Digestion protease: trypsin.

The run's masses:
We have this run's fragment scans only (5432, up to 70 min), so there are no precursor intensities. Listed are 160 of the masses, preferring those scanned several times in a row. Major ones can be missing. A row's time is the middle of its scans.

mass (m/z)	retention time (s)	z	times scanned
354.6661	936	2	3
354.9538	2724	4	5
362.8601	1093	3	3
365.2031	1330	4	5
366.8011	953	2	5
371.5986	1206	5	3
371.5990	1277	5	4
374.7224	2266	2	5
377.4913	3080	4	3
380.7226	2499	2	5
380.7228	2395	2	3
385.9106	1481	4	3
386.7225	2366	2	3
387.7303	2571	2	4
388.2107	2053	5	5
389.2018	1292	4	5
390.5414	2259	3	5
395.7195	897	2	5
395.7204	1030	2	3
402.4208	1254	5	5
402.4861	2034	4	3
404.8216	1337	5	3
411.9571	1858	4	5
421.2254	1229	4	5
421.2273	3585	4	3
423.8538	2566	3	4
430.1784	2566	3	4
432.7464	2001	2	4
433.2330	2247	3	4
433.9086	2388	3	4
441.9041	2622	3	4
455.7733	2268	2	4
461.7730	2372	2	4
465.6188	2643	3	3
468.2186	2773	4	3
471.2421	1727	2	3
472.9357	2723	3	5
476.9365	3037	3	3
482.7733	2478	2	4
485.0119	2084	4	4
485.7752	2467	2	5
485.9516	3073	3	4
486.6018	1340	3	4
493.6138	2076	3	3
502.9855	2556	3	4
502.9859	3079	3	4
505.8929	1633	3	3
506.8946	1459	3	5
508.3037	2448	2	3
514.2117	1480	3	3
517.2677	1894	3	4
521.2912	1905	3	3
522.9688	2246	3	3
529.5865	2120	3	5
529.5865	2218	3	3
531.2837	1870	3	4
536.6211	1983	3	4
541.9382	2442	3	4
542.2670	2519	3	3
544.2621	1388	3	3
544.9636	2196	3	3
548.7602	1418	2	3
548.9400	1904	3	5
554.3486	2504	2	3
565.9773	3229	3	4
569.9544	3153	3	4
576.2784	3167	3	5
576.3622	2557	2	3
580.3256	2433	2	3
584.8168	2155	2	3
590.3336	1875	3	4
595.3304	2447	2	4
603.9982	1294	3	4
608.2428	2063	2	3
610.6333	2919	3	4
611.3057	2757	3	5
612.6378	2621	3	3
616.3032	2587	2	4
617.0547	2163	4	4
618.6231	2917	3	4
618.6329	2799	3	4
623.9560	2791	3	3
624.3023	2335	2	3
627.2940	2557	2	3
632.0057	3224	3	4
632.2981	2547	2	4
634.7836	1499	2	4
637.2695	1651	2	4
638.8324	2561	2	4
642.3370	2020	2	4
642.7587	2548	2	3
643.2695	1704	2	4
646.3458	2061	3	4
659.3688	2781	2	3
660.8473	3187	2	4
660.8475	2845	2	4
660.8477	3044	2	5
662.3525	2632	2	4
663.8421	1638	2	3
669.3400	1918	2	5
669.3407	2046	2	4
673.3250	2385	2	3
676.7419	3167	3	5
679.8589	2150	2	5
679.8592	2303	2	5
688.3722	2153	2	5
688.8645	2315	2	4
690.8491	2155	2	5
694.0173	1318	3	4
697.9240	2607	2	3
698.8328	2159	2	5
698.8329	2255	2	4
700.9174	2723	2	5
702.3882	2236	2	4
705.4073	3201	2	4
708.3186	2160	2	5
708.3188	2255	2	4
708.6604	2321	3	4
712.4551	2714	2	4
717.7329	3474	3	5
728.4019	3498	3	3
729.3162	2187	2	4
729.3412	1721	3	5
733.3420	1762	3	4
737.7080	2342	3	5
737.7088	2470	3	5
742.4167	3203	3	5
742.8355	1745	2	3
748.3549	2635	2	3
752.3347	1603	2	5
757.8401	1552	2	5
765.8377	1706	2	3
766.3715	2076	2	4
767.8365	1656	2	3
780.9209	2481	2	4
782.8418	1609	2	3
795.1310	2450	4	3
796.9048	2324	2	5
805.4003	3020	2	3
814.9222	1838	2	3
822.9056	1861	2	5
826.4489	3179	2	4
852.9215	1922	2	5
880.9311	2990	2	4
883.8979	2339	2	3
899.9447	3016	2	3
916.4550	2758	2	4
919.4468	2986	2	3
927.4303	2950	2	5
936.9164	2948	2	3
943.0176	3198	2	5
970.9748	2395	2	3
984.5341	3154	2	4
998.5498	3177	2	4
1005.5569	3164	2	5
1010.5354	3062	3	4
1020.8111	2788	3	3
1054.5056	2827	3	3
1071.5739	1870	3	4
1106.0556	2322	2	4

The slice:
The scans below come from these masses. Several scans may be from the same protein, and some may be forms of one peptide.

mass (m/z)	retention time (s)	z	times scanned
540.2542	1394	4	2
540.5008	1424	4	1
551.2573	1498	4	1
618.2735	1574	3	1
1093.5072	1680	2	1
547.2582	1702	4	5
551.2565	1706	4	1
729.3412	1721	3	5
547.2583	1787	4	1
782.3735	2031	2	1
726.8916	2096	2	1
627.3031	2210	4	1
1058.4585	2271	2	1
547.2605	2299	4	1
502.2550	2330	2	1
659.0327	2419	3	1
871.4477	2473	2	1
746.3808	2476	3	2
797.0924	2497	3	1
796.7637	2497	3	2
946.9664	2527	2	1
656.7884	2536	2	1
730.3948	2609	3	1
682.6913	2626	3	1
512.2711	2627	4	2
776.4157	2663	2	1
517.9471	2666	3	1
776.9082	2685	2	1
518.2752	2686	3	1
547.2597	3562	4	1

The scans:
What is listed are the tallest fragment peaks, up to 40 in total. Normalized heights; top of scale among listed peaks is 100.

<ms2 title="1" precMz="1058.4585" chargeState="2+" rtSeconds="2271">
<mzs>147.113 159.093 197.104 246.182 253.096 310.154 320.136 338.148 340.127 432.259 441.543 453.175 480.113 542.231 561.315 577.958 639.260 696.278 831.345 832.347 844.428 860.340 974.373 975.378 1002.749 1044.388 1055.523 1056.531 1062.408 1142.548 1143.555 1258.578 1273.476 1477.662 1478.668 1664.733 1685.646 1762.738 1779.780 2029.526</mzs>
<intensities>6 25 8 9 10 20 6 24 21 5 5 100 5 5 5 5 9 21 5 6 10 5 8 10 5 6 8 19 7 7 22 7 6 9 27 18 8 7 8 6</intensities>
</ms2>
Peaks accounted for: y1 +K (147.113) | y2 +V (246.182) | y3 +W (432.259) | y4 +E (561.315) | y7 +GPE (844.428) | y9 +PN (1055.523) | y10 +S (1142.548) | y13 +GYD (1477.662) | b3 +[Acetyl]-ASH (338.148) | b4 +D (453.175) | b5 +W (639.260) | b6 +G (696.278) | b8 +YD (974.373) | b3-H2O (320.136) | a3 (310.154) | internal HD (253.096) | internal SHD (340.127) | internal PEEW (542.231) | imm W (159.093)
ID: [Acetyl]-ASHDWGYDSPNGPEEWVK
Confidence: firm

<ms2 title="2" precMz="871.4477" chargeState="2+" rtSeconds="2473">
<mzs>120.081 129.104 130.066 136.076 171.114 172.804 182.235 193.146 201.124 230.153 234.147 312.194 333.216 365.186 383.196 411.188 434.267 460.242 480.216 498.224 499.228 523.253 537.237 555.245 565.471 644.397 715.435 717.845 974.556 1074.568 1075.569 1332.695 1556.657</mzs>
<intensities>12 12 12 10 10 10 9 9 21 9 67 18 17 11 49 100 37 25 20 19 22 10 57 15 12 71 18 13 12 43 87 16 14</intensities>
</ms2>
Peaks accounted for: y2 +SK (234.147) | y3 +V (333.216) | y4 +T (434.267) | y6 +PL (644.397) | y7 +A (715.435) | y10 +TEE (1074.568) | b4 (411.188) | b5 +S (498.224) | b6 +G (555.245) | y1-H2O (129.104) | b5-H2O (480.216) | b6-H2O (537.237) | a4 (383.196) | internal GI (171.114) | internal LS (201.124) | internal PLT (312.194)
ID: [Gln->pyro-Glu]-QADLSGITEEAPLTVSK
Confidence: firm

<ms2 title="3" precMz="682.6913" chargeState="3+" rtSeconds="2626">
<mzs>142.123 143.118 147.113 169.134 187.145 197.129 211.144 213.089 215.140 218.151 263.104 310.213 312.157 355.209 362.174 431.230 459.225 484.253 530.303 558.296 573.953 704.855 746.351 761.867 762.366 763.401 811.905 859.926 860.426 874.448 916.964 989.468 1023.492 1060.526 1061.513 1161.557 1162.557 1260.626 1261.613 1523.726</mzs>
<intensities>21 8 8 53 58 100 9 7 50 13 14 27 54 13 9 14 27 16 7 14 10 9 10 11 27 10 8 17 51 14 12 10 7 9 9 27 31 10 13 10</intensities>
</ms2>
Peaks accounted for: y1 +K (147.113) | y2 +A (218.151) | y3 +H (355.209) | y4 +E (484.253) | y6 +FD (746.351) | y7 +K (874.448) | y8 +D (989.468) | y9 +A (1060.526) | y10 +T (1161.557) | y11 +V (1260.626) | y13²⁺ +DF (761.867) | y15²⁺ +PV (859.926) | b2 +IT (215.140) | b2-H2O (197.129) | b3-H2O (310.213) | a2 (187.145) | internal LP (211.144) | internal DF (263.104) | internal PVD (312.157) | internal VDF (362.174) | internal PVDF (459.225) | internal PVDFV (558.296) | y10 isotope (1162.557)
ID: ITLPVDFVTADKFDEHAK
Confidence: firm

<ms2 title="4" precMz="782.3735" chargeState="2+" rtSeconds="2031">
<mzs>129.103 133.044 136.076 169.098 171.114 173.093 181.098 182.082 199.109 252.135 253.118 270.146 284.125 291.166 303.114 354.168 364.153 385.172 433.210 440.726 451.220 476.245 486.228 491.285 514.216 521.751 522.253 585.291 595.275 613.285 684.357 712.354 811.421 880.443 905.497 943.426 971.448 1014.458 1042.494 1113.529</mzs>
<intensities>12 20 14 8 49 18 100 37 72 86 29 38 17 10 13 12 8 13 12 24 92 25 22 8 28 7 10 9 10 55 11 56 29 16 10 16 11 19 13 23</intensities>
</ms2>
Peaks accounted for: y1 +Y (182.082) | y2 +A (253.118) | y3 +T (354.168) | y4 +P (451.220) | y5 +A (522.253) | b6 (613.285) | b7 +V (712.354) | b8 +V (811.421) | b9 +C[Carbamidomethyl] (971.448) | b10 +A (1042.494) | b11 +A (1113.529) | y4-H2O (433.210) | b6-H2O (595.275) | a6 (585.291) | a7 (684.357) | internal APT-H2O (252.135) | internal APT (270.146) | internal PAD (284.125) | internal C[Carbamidomethyl]AA (303.114) | internal PADT (385.172) | internal PADTE (514.216) | imm C(cam) (133.044) | imm Y (136.076)
ID: VPADTEVVC[Carbamidomethyl]AAPTAY
Confidence: firm

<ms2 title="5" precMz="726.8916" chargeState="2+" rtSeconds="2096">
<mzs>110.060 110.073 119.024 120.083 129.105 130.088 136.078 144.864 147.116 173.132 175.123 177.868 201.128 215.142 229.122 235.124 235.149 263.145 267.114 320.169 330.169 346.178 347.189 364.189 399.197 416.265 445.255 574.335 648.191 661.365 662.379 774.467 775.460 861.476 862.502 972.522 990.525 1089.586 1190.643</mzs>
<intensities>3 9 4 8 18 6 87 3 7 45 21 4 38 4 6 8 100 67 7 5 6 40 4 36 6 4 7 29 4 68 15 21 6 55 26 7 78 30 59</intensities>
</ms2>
Peaks accounted for: y4 (416.265) | y6 +GT (574.335) | y7 +S (661.365) | y9 +SI (861.476) | y10 +Q[Deamidated] (990.525) | y11 +V (1089.586) | y12 +T (1190.643) | b3 +YVT (364.189) | y10-H2O (972.522) | b3-H2O (346.178) | internal TVQ[Deamidated] (330.169) | imm Y (136.078)
ID: YVTVQ[Deamidated]SISGTGALR
Confidence: firm

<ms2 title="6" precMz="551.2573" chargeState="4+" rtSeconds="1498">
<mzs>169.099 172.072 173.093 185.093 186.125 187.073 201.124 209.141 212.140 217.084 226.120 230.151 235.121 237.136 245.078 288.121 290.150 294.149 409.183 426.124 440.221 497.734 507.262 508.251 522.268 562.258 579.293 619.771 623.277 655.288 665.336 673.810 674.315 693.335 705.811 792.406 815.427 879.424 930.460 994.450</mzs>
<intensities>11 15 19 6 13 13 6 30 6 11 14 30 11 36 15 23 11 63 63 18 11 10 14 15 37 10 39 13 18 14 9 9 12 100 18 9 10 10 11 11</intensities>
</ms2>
Peaks accounted for: y2 +M[Oxidation]K (294.149) | y4 +VD (508.251) | y5 +D (623.277) | y8 +GKA (879.424) | y8²⁺ (440.221) | y9 +N[Deamidated] (994.450) | y9²⁺ (497.734) | y10²⁺ +E (562.258) | y11²⁺ +D (619.771) | y12²⁺ +A (655.288) | y13²⁺ +T (705.811) | b2 +HV (237.136) | b4 +GD (409.183) | b5 +L (522.268) | b6 +G (579.293) | b6²⁺ (290.150) | b7 +N (693.335) | b8 +V (792.406) | y2-CH4SO (230.151) | y8-CH4SO (815.427) | y9-CH4SO (930.460) | y13-CH4SO²⁺ (673.810) | a2 (209.141) | a7 (665.336) | internal GN (172.072) | internal TA (173.093) | internal GK (186.125) | internal AD (187.073) | internal VT (201.124) | internal DE-CO (217.084) | internal DE (245.078) | internal TAD (288.121) | y13-CH4SO²⁺ isotope (674.315)
ID: HVGDLGNVTADEN[Deamidated]GKADVDM[Oxidation]K
Confidence: firm

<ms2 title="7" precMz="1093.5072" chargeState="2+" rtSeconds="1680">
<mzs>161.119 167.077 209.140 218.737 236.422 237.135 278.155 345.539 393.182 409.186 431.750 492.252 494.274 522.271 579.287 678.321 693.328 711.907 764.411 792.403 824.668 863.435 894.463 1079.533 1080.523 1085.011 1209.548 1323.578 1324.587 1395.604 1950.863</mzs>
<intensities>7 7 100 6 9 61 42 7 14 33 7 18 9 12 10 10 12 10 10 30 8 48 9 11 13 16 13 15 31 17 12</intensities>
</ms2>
Compared with scan 6, the neutral mass is about 16.00 Da lighter. Recurring here: scan 6's b2, b4, b5, b6, b7 and b8. Shifted by that mass: scan 6's y2 to 278.155, y4 to 492.252, y8 to 863.435.
Peaks accounted for: y2 +MK (278.155) | y3 +D (393.182) | y4 +V (492.252) | y6 +AD (678.321) | y8 +GK (863.435) | b2 +HV (237.135) | b4 +GD (409.186) | b5 +L (522.271) | b6 +G (579.287) | b7 +N (693.328) | b8 +V (792.403) | b11 +TAD (1079.533) | b13 +EN[Deamidated] (1323.578) | a2 (209.140) | a5 (494.274) | a8 (764.411) | parent-NH3²⁺ (1085.011)
ID: HVGDLGNVTADEN[Deamidated]GKADVDMK
Confidence: good

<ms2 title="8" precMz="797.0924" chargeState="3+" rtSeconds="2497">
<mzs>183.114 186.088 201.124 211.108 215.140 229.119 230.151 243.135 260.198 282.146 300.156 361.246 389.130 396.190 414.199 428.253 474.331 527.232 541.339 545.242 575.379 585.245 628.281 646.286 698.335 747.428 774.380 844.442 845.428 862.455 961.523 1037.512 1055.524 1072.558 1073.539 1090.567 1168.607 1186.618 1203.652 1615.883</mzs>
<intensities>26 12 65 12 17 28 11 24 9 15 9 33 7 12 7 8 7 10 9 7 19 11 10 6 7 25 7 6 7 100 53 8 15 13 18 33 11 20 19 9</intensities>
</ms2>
Peaks accounted for: y2 +IK (260.198) | y3 +T (361.246) | y4 +I (474.331) | y5 +T (575.379) | y7 +GD (747.428) | y8 +N[Deamidated] (862.455) | y9 +V (961.523) | y10 +E (1090.567) | y11 +I (1203.652) | y15 (1615.883) | b2 +Q[Deamidated]V (229.119) | b3 +A (300.156) | b4 +N (414.199) | b5 +M (545.242) | b6 +T (646.286) | b7 +K (774.380) | b10 +PTT (1073.539) | b11 +I (1186.618) | y8-H2O (844.442) | y8-NH3 (845.428) | y10-H2O (1072.558) | b2-H2O (211.108) | b3-H2O (282.146) | b4-H2O (396.190) | b5-H2O (527.232) | b6-H2O (628.281) | b10-H2O (1055.524) | b11-H2O (1168.607) | a2 (201.124) | internal AN (186.088) | internal TI (215.140) | internal TK (230.151) | internal IE (243.135) | internal N[Deamidated]GDT (389.130) | internal TKPT (428.253)
ID: Q[Deamidated]VANMTKPTTIIEVN[Deamidated]GDTITIK
Confidence: firm

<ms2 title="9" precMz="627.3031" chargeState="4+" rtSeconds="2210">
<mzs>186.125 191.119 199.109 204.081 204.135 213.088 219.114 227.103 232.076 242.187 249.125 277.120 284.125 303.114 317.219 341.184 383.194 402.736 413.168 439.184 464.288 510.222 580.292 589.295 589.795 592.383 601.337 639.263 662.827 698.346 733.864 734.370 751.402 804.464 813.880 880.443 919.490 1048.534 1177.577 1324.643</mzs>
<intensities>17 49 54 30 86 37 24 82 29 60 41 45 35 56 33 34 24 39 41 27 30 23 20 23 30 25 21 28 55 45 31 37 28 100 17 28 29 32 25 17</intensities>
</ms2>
Peaks accounted for: y2 +GK (204.135) | y3 +L (317.219) | y4 +F (464.288) | y5 +K (592.383) | y7 +PD (804.464) | y7²⁺ (402.736) | y8 +D (919.490) | y9 +E (1048.534) | y10 +Q[Deamidated] (1177.577) | y10²⁺ (589.295) | y11 +F (1324.643) | y11²⁺ (662.827) | y12²⁺ +A (698.346) | y13²⁺ +A (733.864) | y14²⁺ +C[Carbamidomethyl] (813.880) | b2 +LK (242.187) | b7 (751.402) | b8 +Q[Deamidated] (880.443) | y2-H2O (186.125) | y10-H2O²⁺ (580.292) | b7-NH3 (734.370) | internal AF-CO (191.119) | internal PE-CO (199.109) | internal C[Carbamidomethyl]A-CO (204.081) | internal PD (213.088) | internal AF (219.114) | internal PE (227.103) | internal C[Carbamidomethyl]A (232.076) | internal FQ[Deamidated]-CO (249.125) | internal FQ[Deamidated] (277.120) | internal PDA (284.125) | internal C[Carbamidomethyl]AA (303.114) | internal PDK (341.184) | internal EPDA (413.168) | internal PEPD (439.184) | internal PEPDA (510.222) | internal PDKFL (601.337) | internal PEPDAQ[Deamidated] (639.263) | y10²⁺ isotope (589.795)
ID: LKPEPDAQ[Deamidated]C[Carbamidomethyl]AAFQ[Deamidated]EDPDKFLGK
Confidence: firm

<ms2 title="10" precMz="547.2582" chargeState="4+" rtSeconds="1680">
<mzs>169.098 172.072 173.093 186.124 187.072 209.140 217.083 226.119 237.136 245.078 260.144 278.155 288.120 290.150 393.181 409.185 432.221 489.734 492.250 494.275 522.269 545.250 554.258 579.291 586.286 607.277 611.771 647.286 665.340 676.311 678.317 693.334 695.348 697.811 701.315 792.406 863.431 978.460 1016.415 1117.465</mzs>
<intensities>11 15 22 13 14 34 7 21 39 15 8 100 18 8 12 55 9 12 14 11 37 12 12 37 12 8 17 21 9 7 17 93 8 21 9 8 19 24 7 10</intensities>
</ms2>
Same neutral mass as scan 7, in a different charge state and at about the same time. Shared peaks include that scan's b6, b7, b8, y2, y3, y4, y6 and y8.
Peaks accounted for: y2 +MK (278.155) | y3 +D (393.181) | y4 +V (492.250) | y5 +D (607.277) | y6 +A (678.317) | y8 +GK (863.431) | y8²⁺ (432.221) | y9 +N[Deamidated] (978.460) | y9²⁺ (489.734) | y10²⁺ +E (554.258) | y11²⁺ +D (611.771) | y12²⁺ +A (647.286) | y13²⁺ +T (697.811) | b2 +HV (237.136) | b4 +GD (409.185) | b5 +L (522.269) | b6 +G (579.291) | b6²⁺ (290.150) | b7 +N (693.334) | b8 +V (792.406) | y2-H2O (260.144) | y10-H2O²⁺ (545.250) | b7-NH3 (676.311) | a2 (209.140) | a5 (494.275) | a7 (665.340) | internal GN (172.072) | internal TA (173.093) | internal GK (186.124) | internal AD (187.072) | internal DE-CO (217.083) | internal DE (245.078) | internal TAD (288.120)
ID: HVGDLGNVTADEN[Deamidated]GKADVDMK
Confidence: firm

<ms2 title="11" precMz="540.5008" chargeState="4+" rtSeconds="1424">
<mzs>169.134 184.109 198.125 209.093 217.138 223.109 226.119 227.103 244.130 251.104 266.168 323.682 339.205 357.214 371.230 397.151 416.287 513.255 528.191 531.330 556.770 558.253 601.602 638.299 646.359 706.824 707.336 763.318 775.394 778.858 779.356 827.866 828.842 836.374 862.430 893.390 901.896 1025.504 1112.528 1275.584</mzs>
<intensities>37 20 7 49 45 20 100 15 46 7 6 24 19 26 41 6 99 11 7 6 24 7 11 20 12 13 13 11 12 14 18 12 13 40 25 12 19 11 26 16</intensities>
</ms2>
Peaks accounted for: y4 (531.330) | y4²⁺ (266.168) | y5 +N[Deamidated] (646.359) | y5²⁺ (323.682) | y6 +E (775.394) | y7 +S (862.430) | y8 +Y (1025.504) | y8²⁺ (513.255) | y9 +S (1112.528) | y9²⁺ (556.770) | y10 +Y (1275.584) | y10²⁺ (638.299) | y11²⁺ +H (706.824) | y13²⁺ +GS (778.858) | y14²⁺ +N[Deamidated] (836.374) | y15²⁺ +M (901.896) | y15³⁺ (601.602) | b2 +DK (244.130) | b3 +I (357.214) | y14-NH3²⁺ (827.866) | y15-NH3²⁺ (893.390) | b2-H2O (226.119) | b2-NH3 (227.103) | b3-H2O (339.205) | internal YS-CO (223.109) | internal YS (251.104) | internal N[Deamidated]GSH (397.151) | y13²⁺ isotope (779.356)
ID: DKIMN[Deamidated]GSHYSYSEN[Deamidated]RVEK
Confidence: firm

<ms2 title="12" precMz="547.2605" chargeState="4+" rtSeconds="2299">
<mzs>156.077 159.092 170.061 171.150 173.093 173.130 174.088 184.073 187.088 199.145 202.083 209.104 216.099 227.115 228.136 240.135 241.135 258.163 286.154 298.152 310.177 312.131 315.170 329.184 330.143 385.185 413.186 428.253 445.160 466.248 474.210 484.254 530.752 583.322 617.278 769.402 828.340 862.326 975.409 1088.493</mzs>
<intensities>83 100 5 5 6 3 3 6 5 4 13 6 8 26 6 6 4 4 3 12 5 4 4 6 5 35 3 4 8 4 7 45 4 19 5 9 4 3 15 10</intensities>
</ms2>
Peaks accounted for: -
ID: unidentified

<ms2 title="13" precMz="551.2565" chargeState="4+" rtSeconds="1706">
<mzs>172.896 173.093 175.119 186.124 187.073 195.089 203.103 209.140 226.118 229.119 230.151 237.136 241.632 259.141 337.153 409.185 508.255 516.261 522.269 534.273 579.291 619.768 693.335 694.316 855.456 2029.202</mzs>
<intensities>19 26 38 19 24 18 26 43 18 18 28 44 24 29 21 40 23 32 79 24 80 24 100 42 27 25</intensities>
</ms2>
Same precursor as scan 6, but 3 min later. Recurring here: scan 6's b2, b4, b5, b6, b7 and y11²⁺.
Peaks accounted for: y6 (694.316) | y11²⁺ (619.768) | b2 +HV (237.136) | b4 +GD (409.185) | b5 +L (522.269) | b6 +G (579.291) | b7 +N (693.335) | y2-CH4SO (230.151) | a2 (209.140) | internal TA (173.093) | internal GK (186.124) | internal AD (187.073) | internal DL (229.119)
ID: HVGDLGNVTADEN[Deamidated]GKADVDM[Oxidation]K
Confidence: good

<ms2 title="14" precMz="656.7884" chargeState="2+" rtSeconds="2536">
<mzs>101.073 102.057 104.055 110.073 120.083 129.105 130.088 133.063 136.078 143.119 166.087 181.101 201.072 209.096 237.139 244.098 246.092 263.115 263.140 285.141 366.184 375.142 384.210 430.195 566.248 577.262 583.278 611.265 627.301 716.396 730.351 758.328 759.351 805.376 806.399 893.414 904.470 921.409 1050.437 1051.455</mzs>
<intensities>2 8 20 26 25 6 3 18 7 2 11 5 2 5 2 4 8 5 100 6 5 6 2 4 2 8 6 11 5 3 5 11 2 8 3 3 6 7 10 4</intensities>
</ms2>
Peaks accounted for: y1 +F (166.087) | y2 +P (263.140) | b2 +MN (246.092) | b5 +EVH (611.265) | b6 +F (758.328) | b7 +Y (921.409) | b8 +E (1050.437) | imm M (104.055) | imm H (110.073) | imm F (120.083) | imm Y (136.078)
ID: MNEVHFYEPF
Confidence: firm

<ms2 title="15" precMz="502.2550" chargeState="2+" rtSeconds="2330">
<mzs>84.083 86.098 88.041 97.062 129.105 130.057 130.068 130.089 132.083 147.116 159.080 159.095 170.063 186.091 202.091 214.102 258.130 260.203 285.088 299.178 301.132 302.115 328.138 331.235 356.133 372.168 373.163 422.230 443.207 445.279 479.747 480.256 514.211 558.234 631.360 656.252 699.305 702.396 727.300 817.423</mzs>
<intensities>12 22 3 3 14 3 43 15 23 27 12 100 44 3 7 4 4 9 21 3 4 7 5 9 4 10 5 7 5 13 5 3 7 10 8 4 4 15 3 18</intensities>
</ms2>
Peaks accounted for: y1 +K (147.116) | y3 +AL (331.235) | y4 +N (445.279) | y5 +W (631.360) | y6 +A (702.396) | y7 +D (817.423) | b2 +WD (302.115) | y1-NH3 (130.089) | b5-NH3 (656.252) | a1 (159.095) | internal WN (301.132) | internal AWN (372.168) | internal AWNA (443.207) | imm L/I (86.098)
ID: WDAWNALK
Confidence: firm

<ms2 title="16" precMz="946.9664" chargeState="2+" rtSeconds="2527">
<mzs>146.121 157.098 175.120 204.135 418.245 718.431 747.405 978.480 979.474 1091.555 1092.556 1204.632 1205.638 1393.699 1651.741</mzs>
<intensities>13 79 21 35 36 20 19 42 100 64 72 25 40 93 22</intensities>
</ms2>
Peaks accounted for: y1 +R (175.120) | y4 +GVS (418.245) | y7 +SLE (747.405) | y9 +C[Carbamidomethyl]A (978.480) | y10 +L (1091.555) | y11 +L (1204.632) | b2 +GV (157.098) | y10 isotope (1092.556)
ID: GVESQGMLLC[Carbamidomethyl]ASLEGVSR
Confidence: good

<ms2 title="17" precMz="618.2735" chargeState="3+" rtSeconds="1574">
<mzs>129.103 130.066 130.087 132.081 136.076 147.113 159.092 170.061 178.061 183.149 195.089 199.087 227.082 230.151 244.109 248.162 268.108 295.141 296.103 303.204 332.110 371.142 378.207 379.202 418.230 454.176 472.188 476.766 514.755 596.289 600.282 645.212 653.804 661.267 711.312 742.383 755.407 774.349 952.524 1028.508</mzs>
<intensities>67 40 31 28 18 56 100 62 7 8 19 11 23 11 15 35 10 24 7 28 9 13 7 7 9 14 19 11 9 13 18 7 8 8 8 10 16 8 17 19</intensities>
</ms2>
Peaks accounted for: y1 +K (147.113) | y3 +GV (303.204) | y4 +D (418.230) | y7 +HTV (755.407) | y7²⁺ (378.207) | y10 +GSE (1028.508) | y10²⁺ (514.755) | y11²⁺ +Y (596.289) | y12²⁺ +D (653.804) | y13²⁺ +D (711.312) | b2 +WG (244.109) | y1-H2O (129.103) | y1-NH3 (130.087) | internal TDD (332.110) | imm Y (136.076) | imm W (159.092)
ID: WGSTDDYGSEHTVDGVK
Confidence: firm

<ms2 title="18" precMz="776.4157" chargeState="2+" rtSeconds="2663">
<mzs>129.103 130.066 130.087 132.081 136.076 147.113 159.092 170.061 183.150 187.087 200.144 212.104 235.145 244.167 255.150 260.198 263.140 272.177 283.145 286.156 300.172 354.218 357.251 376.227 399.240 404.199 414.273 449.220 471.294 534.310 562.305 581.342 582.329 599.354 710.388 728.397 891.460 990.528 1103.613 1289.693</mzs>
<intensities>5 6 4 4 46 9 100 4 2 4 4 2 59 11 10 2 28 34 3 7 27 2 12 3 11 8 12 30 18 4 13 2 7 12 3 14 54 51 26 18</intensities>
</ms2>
Peaks accounted for: y1 +K (147.113) | y2 +L (260.198) | y3 +P (357.251) | y4 +G (414.273) | y5 +G (471.294) | y6 +Q (599.354) | y7 +E (728.397) | y8 +Y (891.460) | y9 +V (990.528) | y10 +L (1103.613) | y11 +W (1289.693) | b2 +YV (263.140) | b3 +W (449.220) | b4 +L (562.305) | y1-H2O (129.103) | y1-NH3 (130.087) | y6-NH3 (582.329) | y7-H2O (710.388) | a2 (235.145) | a4 (534.310) | internal GGP (212.104) | internal WL-CO (272.177) | internal VW (286.156) | internal WL (300.172) | internal LVY (376.227) | internal VWL (399.240) | imm Y (136.076) | imm W (159.092)
ID: YVWLVYEQGGPLK
Confidence: firm

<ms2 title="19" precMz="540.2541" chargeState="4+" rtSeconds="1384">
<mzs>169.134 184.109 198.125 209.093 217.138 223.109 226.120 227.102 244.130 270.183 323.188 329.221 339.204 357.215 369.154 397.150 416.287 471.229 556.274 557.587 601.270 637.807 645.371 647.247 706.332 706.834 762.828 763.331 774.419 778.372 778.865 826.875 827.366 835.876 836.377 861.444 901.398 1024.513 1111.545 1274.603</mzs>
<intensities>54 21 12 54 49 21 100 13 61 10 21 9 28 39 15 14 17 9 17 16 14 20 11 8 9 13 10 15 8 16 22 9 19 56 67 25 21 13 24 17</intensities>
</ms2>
Compared with scan 11, the neutral mass is about 0.99 Da lighter. Recurring here: that scan's b2 and b3. Shifted by that mass, divided by the ion's charge: scan 11's y5 to 645.371, y5²⁺ to 323.188, y6 to 774.419, y7 to 861.444, y8 to 1024.513.
Peaks accounted for: y5 (645.371) | y5²⁺ (323.188) | y6 +E (774.419) | y7 +S (861.444) | y8 +Y (1024.513) | y9 +S (1111.545) | y9²⁺ (556.274) | y10 +Y (1274.603) | y10²⁺ (637.807) | y11²⁺ +H (706.332) | y11³⁺ (471.229) | y13²⁺ +GS (778.372) | y14²⁺ +N[Deamidated] (835.876) | y14³⁺ (557.587) | y15²⁺ +M (901.398) | y15³⁺ (601.270) | b2 +DK (244.130) | b3 +I (357.215) | y14-H2O²⁺ (826.875) | y14-NH3²⁺ (827.366) | b2-H2O (226.120) | b2-NH3 (227.102) | b3-H2O (339.204) | a3 (329.221) | internal N[Deamidated]GSH (397.150) | y11²⁺ isotope (706.834) | y14²⁺ isotope (836.377)
ID: DKIMN[Deamidated]GSHYSYSENRVEK
Confidence: good

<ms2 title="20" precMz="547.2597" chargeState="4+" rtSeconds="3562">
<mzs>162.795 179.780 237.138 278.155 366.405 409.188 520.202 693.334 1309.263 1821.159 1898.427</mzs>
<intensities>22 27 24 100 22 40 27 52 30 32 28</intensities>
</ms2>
The same precursor as scan 10, but 31 min later. Shared peaks include that scan's b2, b4, b7 and y2.
Peaks accounted for: y2 +MK (278.155) | b2 +HV (237.138) | b4 +GD (409.188) | b7 +LGN (693.334)
ID: HVGDLGNVTADEN[Deamidated]GKADVDMK
Confidence: tentative

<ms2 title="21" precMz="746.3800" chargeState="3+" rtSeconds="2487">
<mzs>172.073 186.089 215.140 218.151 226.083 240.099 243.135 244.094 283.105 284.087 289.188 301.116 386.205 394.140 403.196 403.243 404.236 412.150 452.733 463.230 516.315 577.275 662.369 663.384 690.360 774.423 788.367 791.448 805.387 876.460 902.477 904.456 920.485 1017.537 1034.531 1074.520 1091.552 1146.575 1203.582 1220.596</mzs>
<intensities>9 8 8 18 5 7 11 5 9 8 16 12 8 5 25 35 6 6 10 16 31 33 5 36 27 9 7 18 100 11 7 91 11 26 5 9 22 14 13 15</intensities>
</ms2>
Peaks accounted for: y2 +AK (218.151) | y3 +A (289.188) | y5 +IN (516.315) | y6 +F (663.384) | y7 +Q (791.448) | y8 +E (920.485) | y9 +N (1034.531) | y10 +G (1091.552) | y11 +E (1220.596) | b9 (1017.537) | b10 +E (1146.575) | b11 +G (1203.582) | y4-NH3 (386.205) | y7-NH3 (774.423) | y8-H2O (902.477) | y10-NH3 (1074.520) | internal EGN-H2O (283.105) | internal EGN (301.116)
ID: LGEYNIEVVEGNEQFINAAK
Confidence: good

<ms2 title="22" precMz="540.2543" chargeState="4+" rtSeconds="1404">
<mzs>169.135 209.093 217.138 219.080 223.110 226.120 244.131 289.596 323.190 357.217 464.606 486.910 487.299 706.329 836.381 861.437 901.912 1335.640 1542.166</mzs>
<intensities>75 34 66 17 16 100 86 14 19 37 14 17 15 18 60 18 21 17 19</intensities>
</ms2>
The same precursor as scan 19 and at about the same time. The peaks in common include scan 19's b2, b3, y5²⁺, y7 and y11²⁺.
Peaks accounted for: y5²⁺ (323.190) | y7 +SE (861.437) | y11²⁺ (706.329) | b2 +DK (244.131) | b3 +I (357.217) | b2-H2O (226.120)
ID: DKIMN[Deamidated]GSHYSYSENRVEK
Confidence: fair

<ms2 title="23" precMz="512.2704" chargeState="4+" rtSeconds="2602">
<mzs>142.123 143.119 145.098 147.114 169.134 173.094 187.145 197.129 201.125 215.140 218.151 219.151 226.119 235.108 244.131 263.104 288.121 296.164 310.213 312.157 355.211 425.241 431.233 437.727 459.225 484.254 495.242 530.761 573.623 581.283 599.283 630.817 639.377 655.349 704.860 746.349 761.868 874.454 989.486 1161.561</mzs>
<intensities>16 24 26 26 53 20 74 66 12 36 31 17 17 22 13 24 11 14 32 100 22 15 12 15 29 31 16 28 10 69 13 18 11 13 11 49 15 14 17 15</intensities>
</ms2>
Same neutral mass as scan 3, at another charge and at about the same time. Recurring here: that scan's y1, y2, y3, y4, y6, y7, y10 and y13²⁺.
Peaks accounted for: y1 +K (147.114) | y2 +A (218.151) | y3 +H (355.211) | y4 +E (484.254) | y5 +D (599.283) | y6 +F (746.349) | y7 +K (874.454) | y7²⁺ (437.727) | y8²⁺ +D (495.242) | y9²⁺ +A (530.761) | y10 +T (1161.561) | y10²⁺ (581.283) | y11²⁺ +V (630.817) | y13²⁺ +DF (761.868) | y15³⁺ +PV (573.623) | b2 +IT (215.140) | b6 (639.377) | y2-NH3 (201.125) | b2-H2O (197.129) | b3-H2O (310.213) | a2 (187.145) | internal TA-CO (145.098) | internal TA (173.094) | internal DF-CO (235.108) | internal DK (244.131) | internal DF (263.104) | internal TAD (288.121) | internal PVD (312.157) | internal LPVD (425.241) | internal PVDF (459.225)
ID: ITLPVDFVTADKFDEHAK
Confidence: firm

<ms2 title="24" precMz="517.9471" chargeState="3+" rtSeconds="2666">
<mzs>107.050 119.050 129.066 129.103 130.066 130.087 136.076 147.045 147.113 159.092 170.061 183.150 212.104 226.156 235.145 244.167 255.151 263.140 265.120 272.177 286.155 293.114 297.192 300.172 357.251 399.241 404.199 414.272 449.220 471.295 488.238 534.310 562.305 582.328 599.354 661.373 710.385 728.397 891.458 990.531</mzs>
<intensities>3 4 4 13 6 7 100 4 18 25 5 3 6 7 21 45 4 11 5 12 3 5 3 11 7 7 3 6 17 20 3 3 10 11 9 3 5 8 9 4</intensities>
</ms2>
The same neutral mass as scan 18, in a different charge state and at about the same time. Shared peaks include scan 18's y1, y3, y4, y5, y6, y7, y8 and y9.
Peaks accounted for: y1 +K (147.113) | y3 +PL (357.251) | y4 +G (414.272) | y5 +G (471.295) | y6 +Q (599.354) | y7 +E (728.397) | y8 +Y (891.458) | y9 +V (990.531) | b2 +YV (263.140) | b3 +W (449.220) | b4 +L (562.305) | b5 +V (661.373) | y1-H2O (129.103) | y1-NH3 (130.087) | y6-NH3 (582.328) | y7-H2O (710.385) | a2 (235.145) | a4 (534.310) | internal GGP (212.104) | internal YE-CO (265.120) | internal WL-CO (272.177) | internal VW (286.155) | internal YE (293.114) | internal WL (300.172) | internal VWL (399.241) | imm Y (136.076) | imm W (159.092)
ID: YVWLVYEQGGPLK
Confidence: good
Other possibilities: YVWLVYEQGGLPK (speculative)
The order of two neighbouring residues is in doubt.

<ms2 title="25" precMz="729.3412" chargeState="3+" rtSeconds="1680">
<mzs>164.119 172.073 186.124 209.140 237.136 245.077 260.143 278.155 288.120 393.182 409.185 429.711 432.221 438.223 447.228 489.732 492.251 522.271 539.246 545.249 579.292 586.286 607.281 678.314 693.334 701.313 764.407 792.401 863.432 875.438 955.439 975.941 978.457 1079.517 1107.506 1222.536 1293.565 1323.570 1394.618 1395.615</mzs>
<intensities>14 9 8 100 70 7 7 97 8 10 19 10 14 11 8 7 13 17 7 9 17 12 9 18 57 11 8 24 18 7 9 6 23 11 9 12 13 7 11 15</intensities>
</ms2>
The same neutral mass as scan 7, in a different charge state and at about the same time. Recurring here: that scan's b7, b8, b11, y2, y3, y4, y6 and y8.
Peaks accounted for: y2 +MK (278.155) | y3 +D (393.182) | y4 +V (492.251) | y5 +D (607.281) | y6 +A (678.314) | y8 +GK (863.432) | y8²⁺ (432.221) | y9 +N[Deamidated] (978.457) | y9²⁺ (489.732) | y10 +E (1107.506) | y11 +D (1222.536) | y12 +A (1293.565) | y13 +T (1394.618) | b2 +HV (237.136) | b4 +GD (409.185) | b5 +L (522.271) | b6 +G (579.292) | b7 +N (693.334) | b8 +V (792.401) | b9²⁺ +T (447.228) | b11 +AD (1079.517) | y2-H2O (260.143) | y10-H2O²⁺ (545.249) | b9-H2O (875.438) | b9-H2O²⁺ (438.223) | a2 (209.140) | a8 (764.407) | internal GN (172.073) | internal GK (186.124) | internal DE (245.077) | internal TAD (288.120) | y13 isotope (1395.615)
ID: HVGDLGNVTADEN[Deamidated]GKADVDMK
Confidence: firm

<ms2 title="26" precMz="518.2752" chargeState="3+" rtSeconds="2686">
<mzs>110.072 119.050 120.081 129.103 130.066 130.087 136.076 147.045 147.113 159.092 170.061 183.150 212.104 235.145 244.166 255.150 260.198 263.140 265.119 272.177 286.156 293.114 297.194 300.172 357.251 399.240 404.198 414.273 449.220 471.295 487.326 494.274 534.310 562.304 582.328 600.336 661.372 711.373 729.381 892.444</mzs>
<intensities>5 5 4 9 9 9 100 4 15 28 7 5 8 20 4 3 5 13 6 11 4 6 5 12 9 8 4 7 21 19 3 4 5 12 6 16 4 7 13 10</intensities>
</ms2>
Relative to scan 24, this peptide measures about 0.98 Da heavier. The peaks in common include that scan's b2, b3, b4, b5, y1, y3, y4 and y5. Shifted by that mass: scan 24's y6 to 600.336, y7 to 729.381, y8 to 892.444.
Peaks accounted for: y1 +K (147.113) | y2 +L (260.198) | y3 +P (357.251) | y4 +G (414.273) | y5 +G (471.295) | y6 +Q[Deamidated] (600.336) | y7 +E (729.381) | y8 +Y (892.444) | b2 +YV (263.140) | b3 +W (449.220) | b4 +L (562.304) | b5 +V (661.372) | y1-H2O (129.103) | y1-NH3 (130.087) | y7-H2O (711.373) | a2 (235.145) | a4 (534.310) | internal GGP (212.104) | internal YE-CO (265.119) | internal WL-CO (272.177) | internal VW (286.156) | internal YE (293.114) | internal WL (300.172) | internal VWL (399.240) | imm Y (136.076) | imm W (159.092)
ID: YVWLVYEQ[Deamidated]GGPLK
Confidence: firm

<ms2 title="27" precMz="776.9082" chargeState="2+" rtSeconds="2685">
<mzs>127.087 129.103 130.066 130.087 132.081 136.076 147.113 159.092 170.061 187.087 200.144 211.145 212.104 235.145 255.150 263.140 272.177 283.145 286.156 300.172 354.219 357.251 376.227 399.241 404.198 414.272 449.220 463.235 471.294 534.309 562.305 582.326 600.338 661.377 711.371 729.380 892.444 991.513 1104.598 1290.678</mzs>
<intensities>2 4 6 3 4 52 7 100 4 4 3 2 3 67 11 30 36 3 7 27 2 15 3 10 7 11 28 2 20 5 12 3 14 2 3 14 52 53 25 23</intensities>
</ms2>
Same neutral mass as scan 26, in a different charge state and at about the same time. The peaks in common include that scan's b5, y1, y3, y4, y5, y6, y7 and y8.
Peaks accounted for: y1 +K (147.113) | y3 +PL (357.251) | y4 +G (414.272) | y5 +G (471.294) | y6 +Q[Deamidated] (600.338) | y7 +E (729.380) | y8 +Y (892.444) | y9 +V (991.513) | y10 +L (1104.598) | y11 +W (1290.678) | b2 +YV (263.140) | b3 +W (449.220) | b4 +L (562.305) | b5 +V (661.377) | y1-H2O (129.103) | y1-NH3 (130.087) | y7-H2O (711.371) | a2 (235.145) | a4 (534.309) | internal PL (211.145) | internal GGP (212.104) | internal WL-CO (272.177) | internal VW (286.156) | internal WL (300.172) | internal LVY (376.227) | internal VWL (399.241) | imm Y (136.076) | imm W (159.092)
ID: YVWLVYEQ[Deamidated]GGPLK
Confidence: firm

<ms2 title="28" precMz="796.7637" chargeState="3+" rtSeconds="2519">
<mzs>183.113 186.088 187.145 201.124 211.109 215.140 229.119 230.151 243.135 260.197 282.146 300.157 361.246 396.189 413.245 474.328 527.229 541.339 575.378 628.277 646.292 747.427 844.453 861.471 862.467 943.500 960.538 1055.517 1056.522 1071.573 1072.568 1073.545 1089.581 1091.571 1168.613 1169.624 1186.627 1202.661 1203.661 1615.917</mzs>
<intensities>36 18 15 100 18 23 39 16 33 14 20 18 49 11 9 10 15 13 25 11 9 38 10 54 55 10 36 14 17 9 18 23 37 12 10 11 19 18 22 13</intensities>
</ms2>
Against scan 8, the neutral mass is about 0.99 Da lighter. Recurring here: scan 8's b3, b6, b11, y2, y3, y4, y5 and y7. Moved by the same mass: that scan's y8 to 861.471, y9 to 960.538, y10 to 1089.581, y11 to 1202.661.
Peaks accounted for: y2 +IK (260.197) | y3 +T (361.246) | y4 +I (474.328) | y5 +T (575.378) | y7 +GD (747.427) | y8 +N (861.471) | y9 +V (960.538) | y10 +E (1089.581) | y11 +I (1202.661) | b2 +Q[Deamidated]V (229.119) | b3 +A (300.157) | b6 +NMT (646.292) | b11 (1186.627) | y10-H2O (1071.573) | b2-H2O (211.109) | b3-H2O (282.146) | b4-H2O (396.189) | b5-H2O (527.229) | b6-H2O (628.277) | b10-H2O (1055.517) | b11-H2O (1168.613) | a2 (201.124) | internal AN (186.088) | internal TI-CO (187.145) | internal TI (215.140) | internal TK (230.151) | internal IE (243.135) | y8 isotope (862.467) | b10-H2O isotope (1056.522) | b11-H2O isotope (1169.624) | y11 isotope (1203.661)
ID: Q[Deamidated]VANMTKPTTIIEVNGDTITIK
Confidence: firm

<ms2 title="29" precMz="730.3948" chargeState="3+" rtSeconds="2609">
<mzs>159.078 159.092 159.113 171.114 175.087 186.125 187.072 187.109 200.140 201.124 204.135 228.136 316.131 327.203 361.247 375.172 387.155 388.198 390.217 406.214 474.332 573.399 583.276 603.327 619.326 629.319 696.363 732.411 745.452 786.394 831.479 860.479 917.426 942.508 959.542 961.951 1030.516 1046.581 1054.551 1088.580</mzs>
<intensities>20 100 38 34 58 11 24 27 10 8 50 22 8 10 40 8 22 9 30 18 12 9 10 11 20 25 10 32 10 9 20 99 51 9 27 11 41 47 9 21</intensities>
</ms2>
Peaks accounted for: y3 +TIK (361.247) | y4 +I (474.332) | y5 +V (573.399) | y7 +GD (745.452) | y8 +N[Deamidated] (860.479) | y9 +V (959.542) | y10 +S (1046.581) | b2 +VA (171.114) | b3 +G (228.136) | b4 +M[Oxidation] (375.172) | b8 (786.394) | b9 +M (917.426) | b10 +I (1030.516) | a3 (200.140) | internal SV-CO (159.113) | internal SV (187.109) | internal IS (201.124) | internal VN[Deamidated]GD (387.155)
ID: VAGM[Oxidation]AKPN[Deamidated]MIISVN[Deamidated]GDVITIK
Confidence: good

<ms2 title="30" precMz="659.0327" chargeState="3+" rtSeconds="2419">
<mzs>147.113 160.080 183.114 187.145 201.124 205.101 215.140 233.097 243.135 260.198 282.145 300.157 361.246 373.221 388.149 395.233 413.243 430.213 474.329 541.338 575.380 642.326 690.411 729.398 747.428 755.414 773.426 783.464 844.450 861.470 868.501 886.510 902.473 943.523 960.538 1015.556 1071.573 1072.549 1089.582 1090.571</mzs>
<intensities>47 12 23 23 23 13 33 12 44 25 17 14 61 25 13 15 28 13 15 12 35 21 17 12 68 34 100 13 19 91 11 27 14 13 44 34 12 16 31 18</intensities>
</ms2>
Compared with scan 28, this peptide measures about 413.19 Da lighter. Recurring here: that scan's y2, y3, y4, y5, y7, y8, y9 and y10. Shifted by that mass: that scan's b6 to 233.097 (b2 here), b11 to 773.426 (b7 here).
Peaks accounted for: y1 +K (147.113) | y2 +I (260.198) | y3 +T (361.246) | y4 +I (474.329) | y5 +T (575.380) | y6 +D (690.411) | y7 +G (747.428) | y8 +N (861.470) | y9 +V (960.538) | y10 +E (1089.582) | b2 +MT (233.097) | b7 (773.426) | b8 +I (886.510) | b9 +E (1015.556) | y8-NH3 (844.450) | y10-H2O (1071.573) | y10-NH3 (1072.549) | b6-H2O (642.326) | b7-H2O (755.414) | b8-H2O (868.501) | a2 (205.101) | internal TI-CO (187.145) | internal TI (215.140) | internal IE (243.135) | internal PTT-H2O (282.145) | internal PTT (300.157) | internal NGDT (388.149) | internal PTTI (413.243)
ID: MTKPTTIIEVNGDTITIK
Confidence: firm

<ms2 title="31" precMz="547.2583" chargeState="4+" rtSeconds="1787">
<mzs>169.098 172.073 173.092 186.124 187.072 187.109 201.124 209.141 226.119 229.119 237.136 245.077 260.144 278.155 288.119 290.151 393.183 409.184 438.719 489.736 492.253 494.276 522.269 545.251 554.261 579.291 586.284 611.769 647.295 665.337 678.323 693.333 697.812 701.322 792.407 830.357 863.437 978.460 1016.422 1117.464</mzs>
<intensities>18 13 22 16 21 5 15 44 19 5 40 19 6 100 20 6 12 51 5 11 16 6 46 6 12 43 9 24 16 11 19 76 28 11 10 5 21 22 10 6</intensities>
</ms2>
The same precursor as scan 10, but 2 min later. The peaks in common include scan 10's y6, y8, y9, y9²⁺, y10²⁺, y11²⁺, y12²⁺ and y13²⁺.
Peaks accounted for: y2 +MK (278.155) | y3 +D (393.183) | y4 +V (492.253) | y6 +AD (678.323) | y8 +GK (863.437) | y9 +N[Deamidated] (978.460) | y9²⁺ (489.736) | y10²⁺ +E (554.261) | y11²⁺ +D (611.769) | y12²⁺ +A (647.295) | y13²⁺ +T (697.812) | b2 +HV (237.136) | b4 +GD (409.184) | b5 +L (522.269) | b6 +G (579.291) | b6²⁺ (290.151) | b7 +N (693.333) | b8 +V (792.407) | y2-H2O (260.144) | y10-H2O²⁺ (545.251) | b9-NH3²⁺ (438.719) | a2 (209.141) | a5 (494.276) | a7 (665.337) | internal GN (172.073) | internal TA (173.092) | internal GK (186.124) | internal AD (187.072) | internal VT (201.124) | internal DL (229.119) | internal DE (245.077) | internal TAD (288.119)
ID: HVGDLGNVTADEN[Deamidated]GKADVDMK
Confidence: firm

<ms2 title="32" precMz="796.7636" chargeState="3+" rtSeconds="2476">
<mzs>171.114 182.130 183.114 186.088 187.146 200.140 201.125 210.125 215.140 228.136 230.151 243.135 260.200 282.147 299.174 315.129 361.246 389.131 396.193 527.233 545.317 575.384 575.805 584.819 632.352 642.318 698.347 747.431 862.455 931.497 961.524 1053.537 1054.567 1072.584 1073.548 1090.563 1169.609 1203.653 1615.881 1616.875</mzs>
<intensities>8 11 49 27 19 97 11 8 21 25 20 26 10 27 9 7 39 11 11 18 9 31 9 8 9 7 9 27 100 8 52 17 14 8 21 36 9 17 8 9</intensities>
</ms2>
The same precursor as scan 28. A modification may sit on another residue here, which would move the fragments between the two sites. Shared peaks include that scan's y2, y3, y5 and y7.
Peaks accounted for: y2 +IK (260.200) | y3 +T (361.246) | y5 +TI (575.384) | y7 +GD (747.431) | y8 +N[Deamidated] (862.455) | y9 +V (961.524) | y10 +E (1090.563) | y11 +I (1203.653) | y15 (1615.881) | b2 +QV (228.136) | b3 +A (299.174) | y10-NH3 (1073.548) | y20-NH3²⁺ (1072.584) | b2-H2O (210.125) | b3-NH3 (282.147) | b4-NH3 (396.193) | b5-NH3 (527.233) | b11-NH3²⁺ (584.819) | a2 (200.140) | internal VA (171.114) | internal AN (186.088) | internal TI-CO (187.146) | internal TI (215.140) | internal TK (230.151) | internal IE (243.135) | internal N[Deamidated]GDT (389.131) | y15 isotope (1616.875)
ID: QVANMTKPTTIIEVN[Deamidated]GDTITIK
Confidence: firm

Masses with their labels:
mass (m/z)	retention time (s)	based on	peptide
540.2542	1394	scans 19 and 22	DKIMN[Deamidated]GSHYSYSENRVEK
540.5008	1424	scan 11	DKIMN[Deamidated]GSHYSYSEN[Deamidated]RVEK
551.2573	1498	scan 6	HVGDLGNVTADEN[Deamidated]GKADVDM[Oxidation]K
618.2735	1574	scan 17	WGSTDDYGSEHTVDGVK
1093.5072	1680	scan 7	HVGDLGNVTADEN[Deamidated]GKADVDMK
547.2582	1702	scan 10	HVGDLGNVTADEN[Deamidated]GKADVDMK
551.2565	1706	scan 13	HVGDLGNVTADEN[Deamidated]GKADVDM[Oxidation]K
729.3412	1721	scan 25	HVGDLGNVTADEN[Deamidated]GKADVDMK
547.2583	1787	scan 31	HVGDLGNVTADEN[Deamidated]GKADVDMK
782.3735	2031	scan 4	VPADTEVVC[Carbamidomethyl]AAPTAY
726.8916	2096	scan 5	YVTVQ[Deamidated]SISGTGALR
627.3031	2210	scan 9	LKPEPDAQ[Deamidated]C[Carbamidomethyl]AAFQ[Deamidated]EDPDKFLGK
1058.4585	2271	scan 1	[Acetyl]-ASHDWGYDSPNGPEEWVK
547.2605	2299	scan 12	unlabelled
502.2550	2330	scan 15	WDAWNALK
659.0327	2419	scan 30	MTKPTTIIEVNGDTITIK
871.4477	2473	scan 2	[Gln->pyro-Glu]-QADLSGITEEAPLTVSK
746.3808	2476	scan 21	LGEYNIEVVEGNEQFINAAK
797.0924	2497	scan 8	Q[Deamidated]VANMTKPTTIIEVN[Deamidated]GDTITIK
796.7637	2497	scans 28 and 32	QVANMTKPTTIIEVN[Deamidated]GDTITIK
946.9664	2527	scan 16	GVESQGMLLC[Carbamidomethyl]ASLEGVSR
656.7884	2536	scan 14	MNEVHFYEPF
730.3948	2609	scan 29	VAGM[Oxidation]AKPN[Deamidated]MIISVN[Deamidated]GDVITIK
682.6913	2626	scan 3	ITLPVDFVTADKFDEHAK
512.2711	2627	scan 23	ITLPVDFVTADKFDEHAK
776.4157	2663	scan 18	YVWLVYEQGGPLK
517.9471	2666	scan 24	YVWLVYEQGGPLK
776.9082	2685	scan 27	YVWLVYEQ[Deamidated]GGPLK
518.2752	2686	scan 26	YVWLVYEQ[Deamidated]GGPLK
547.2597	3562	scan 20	HVGDLGNVTADEN[Deamidated]GKADVDMK (uncertain)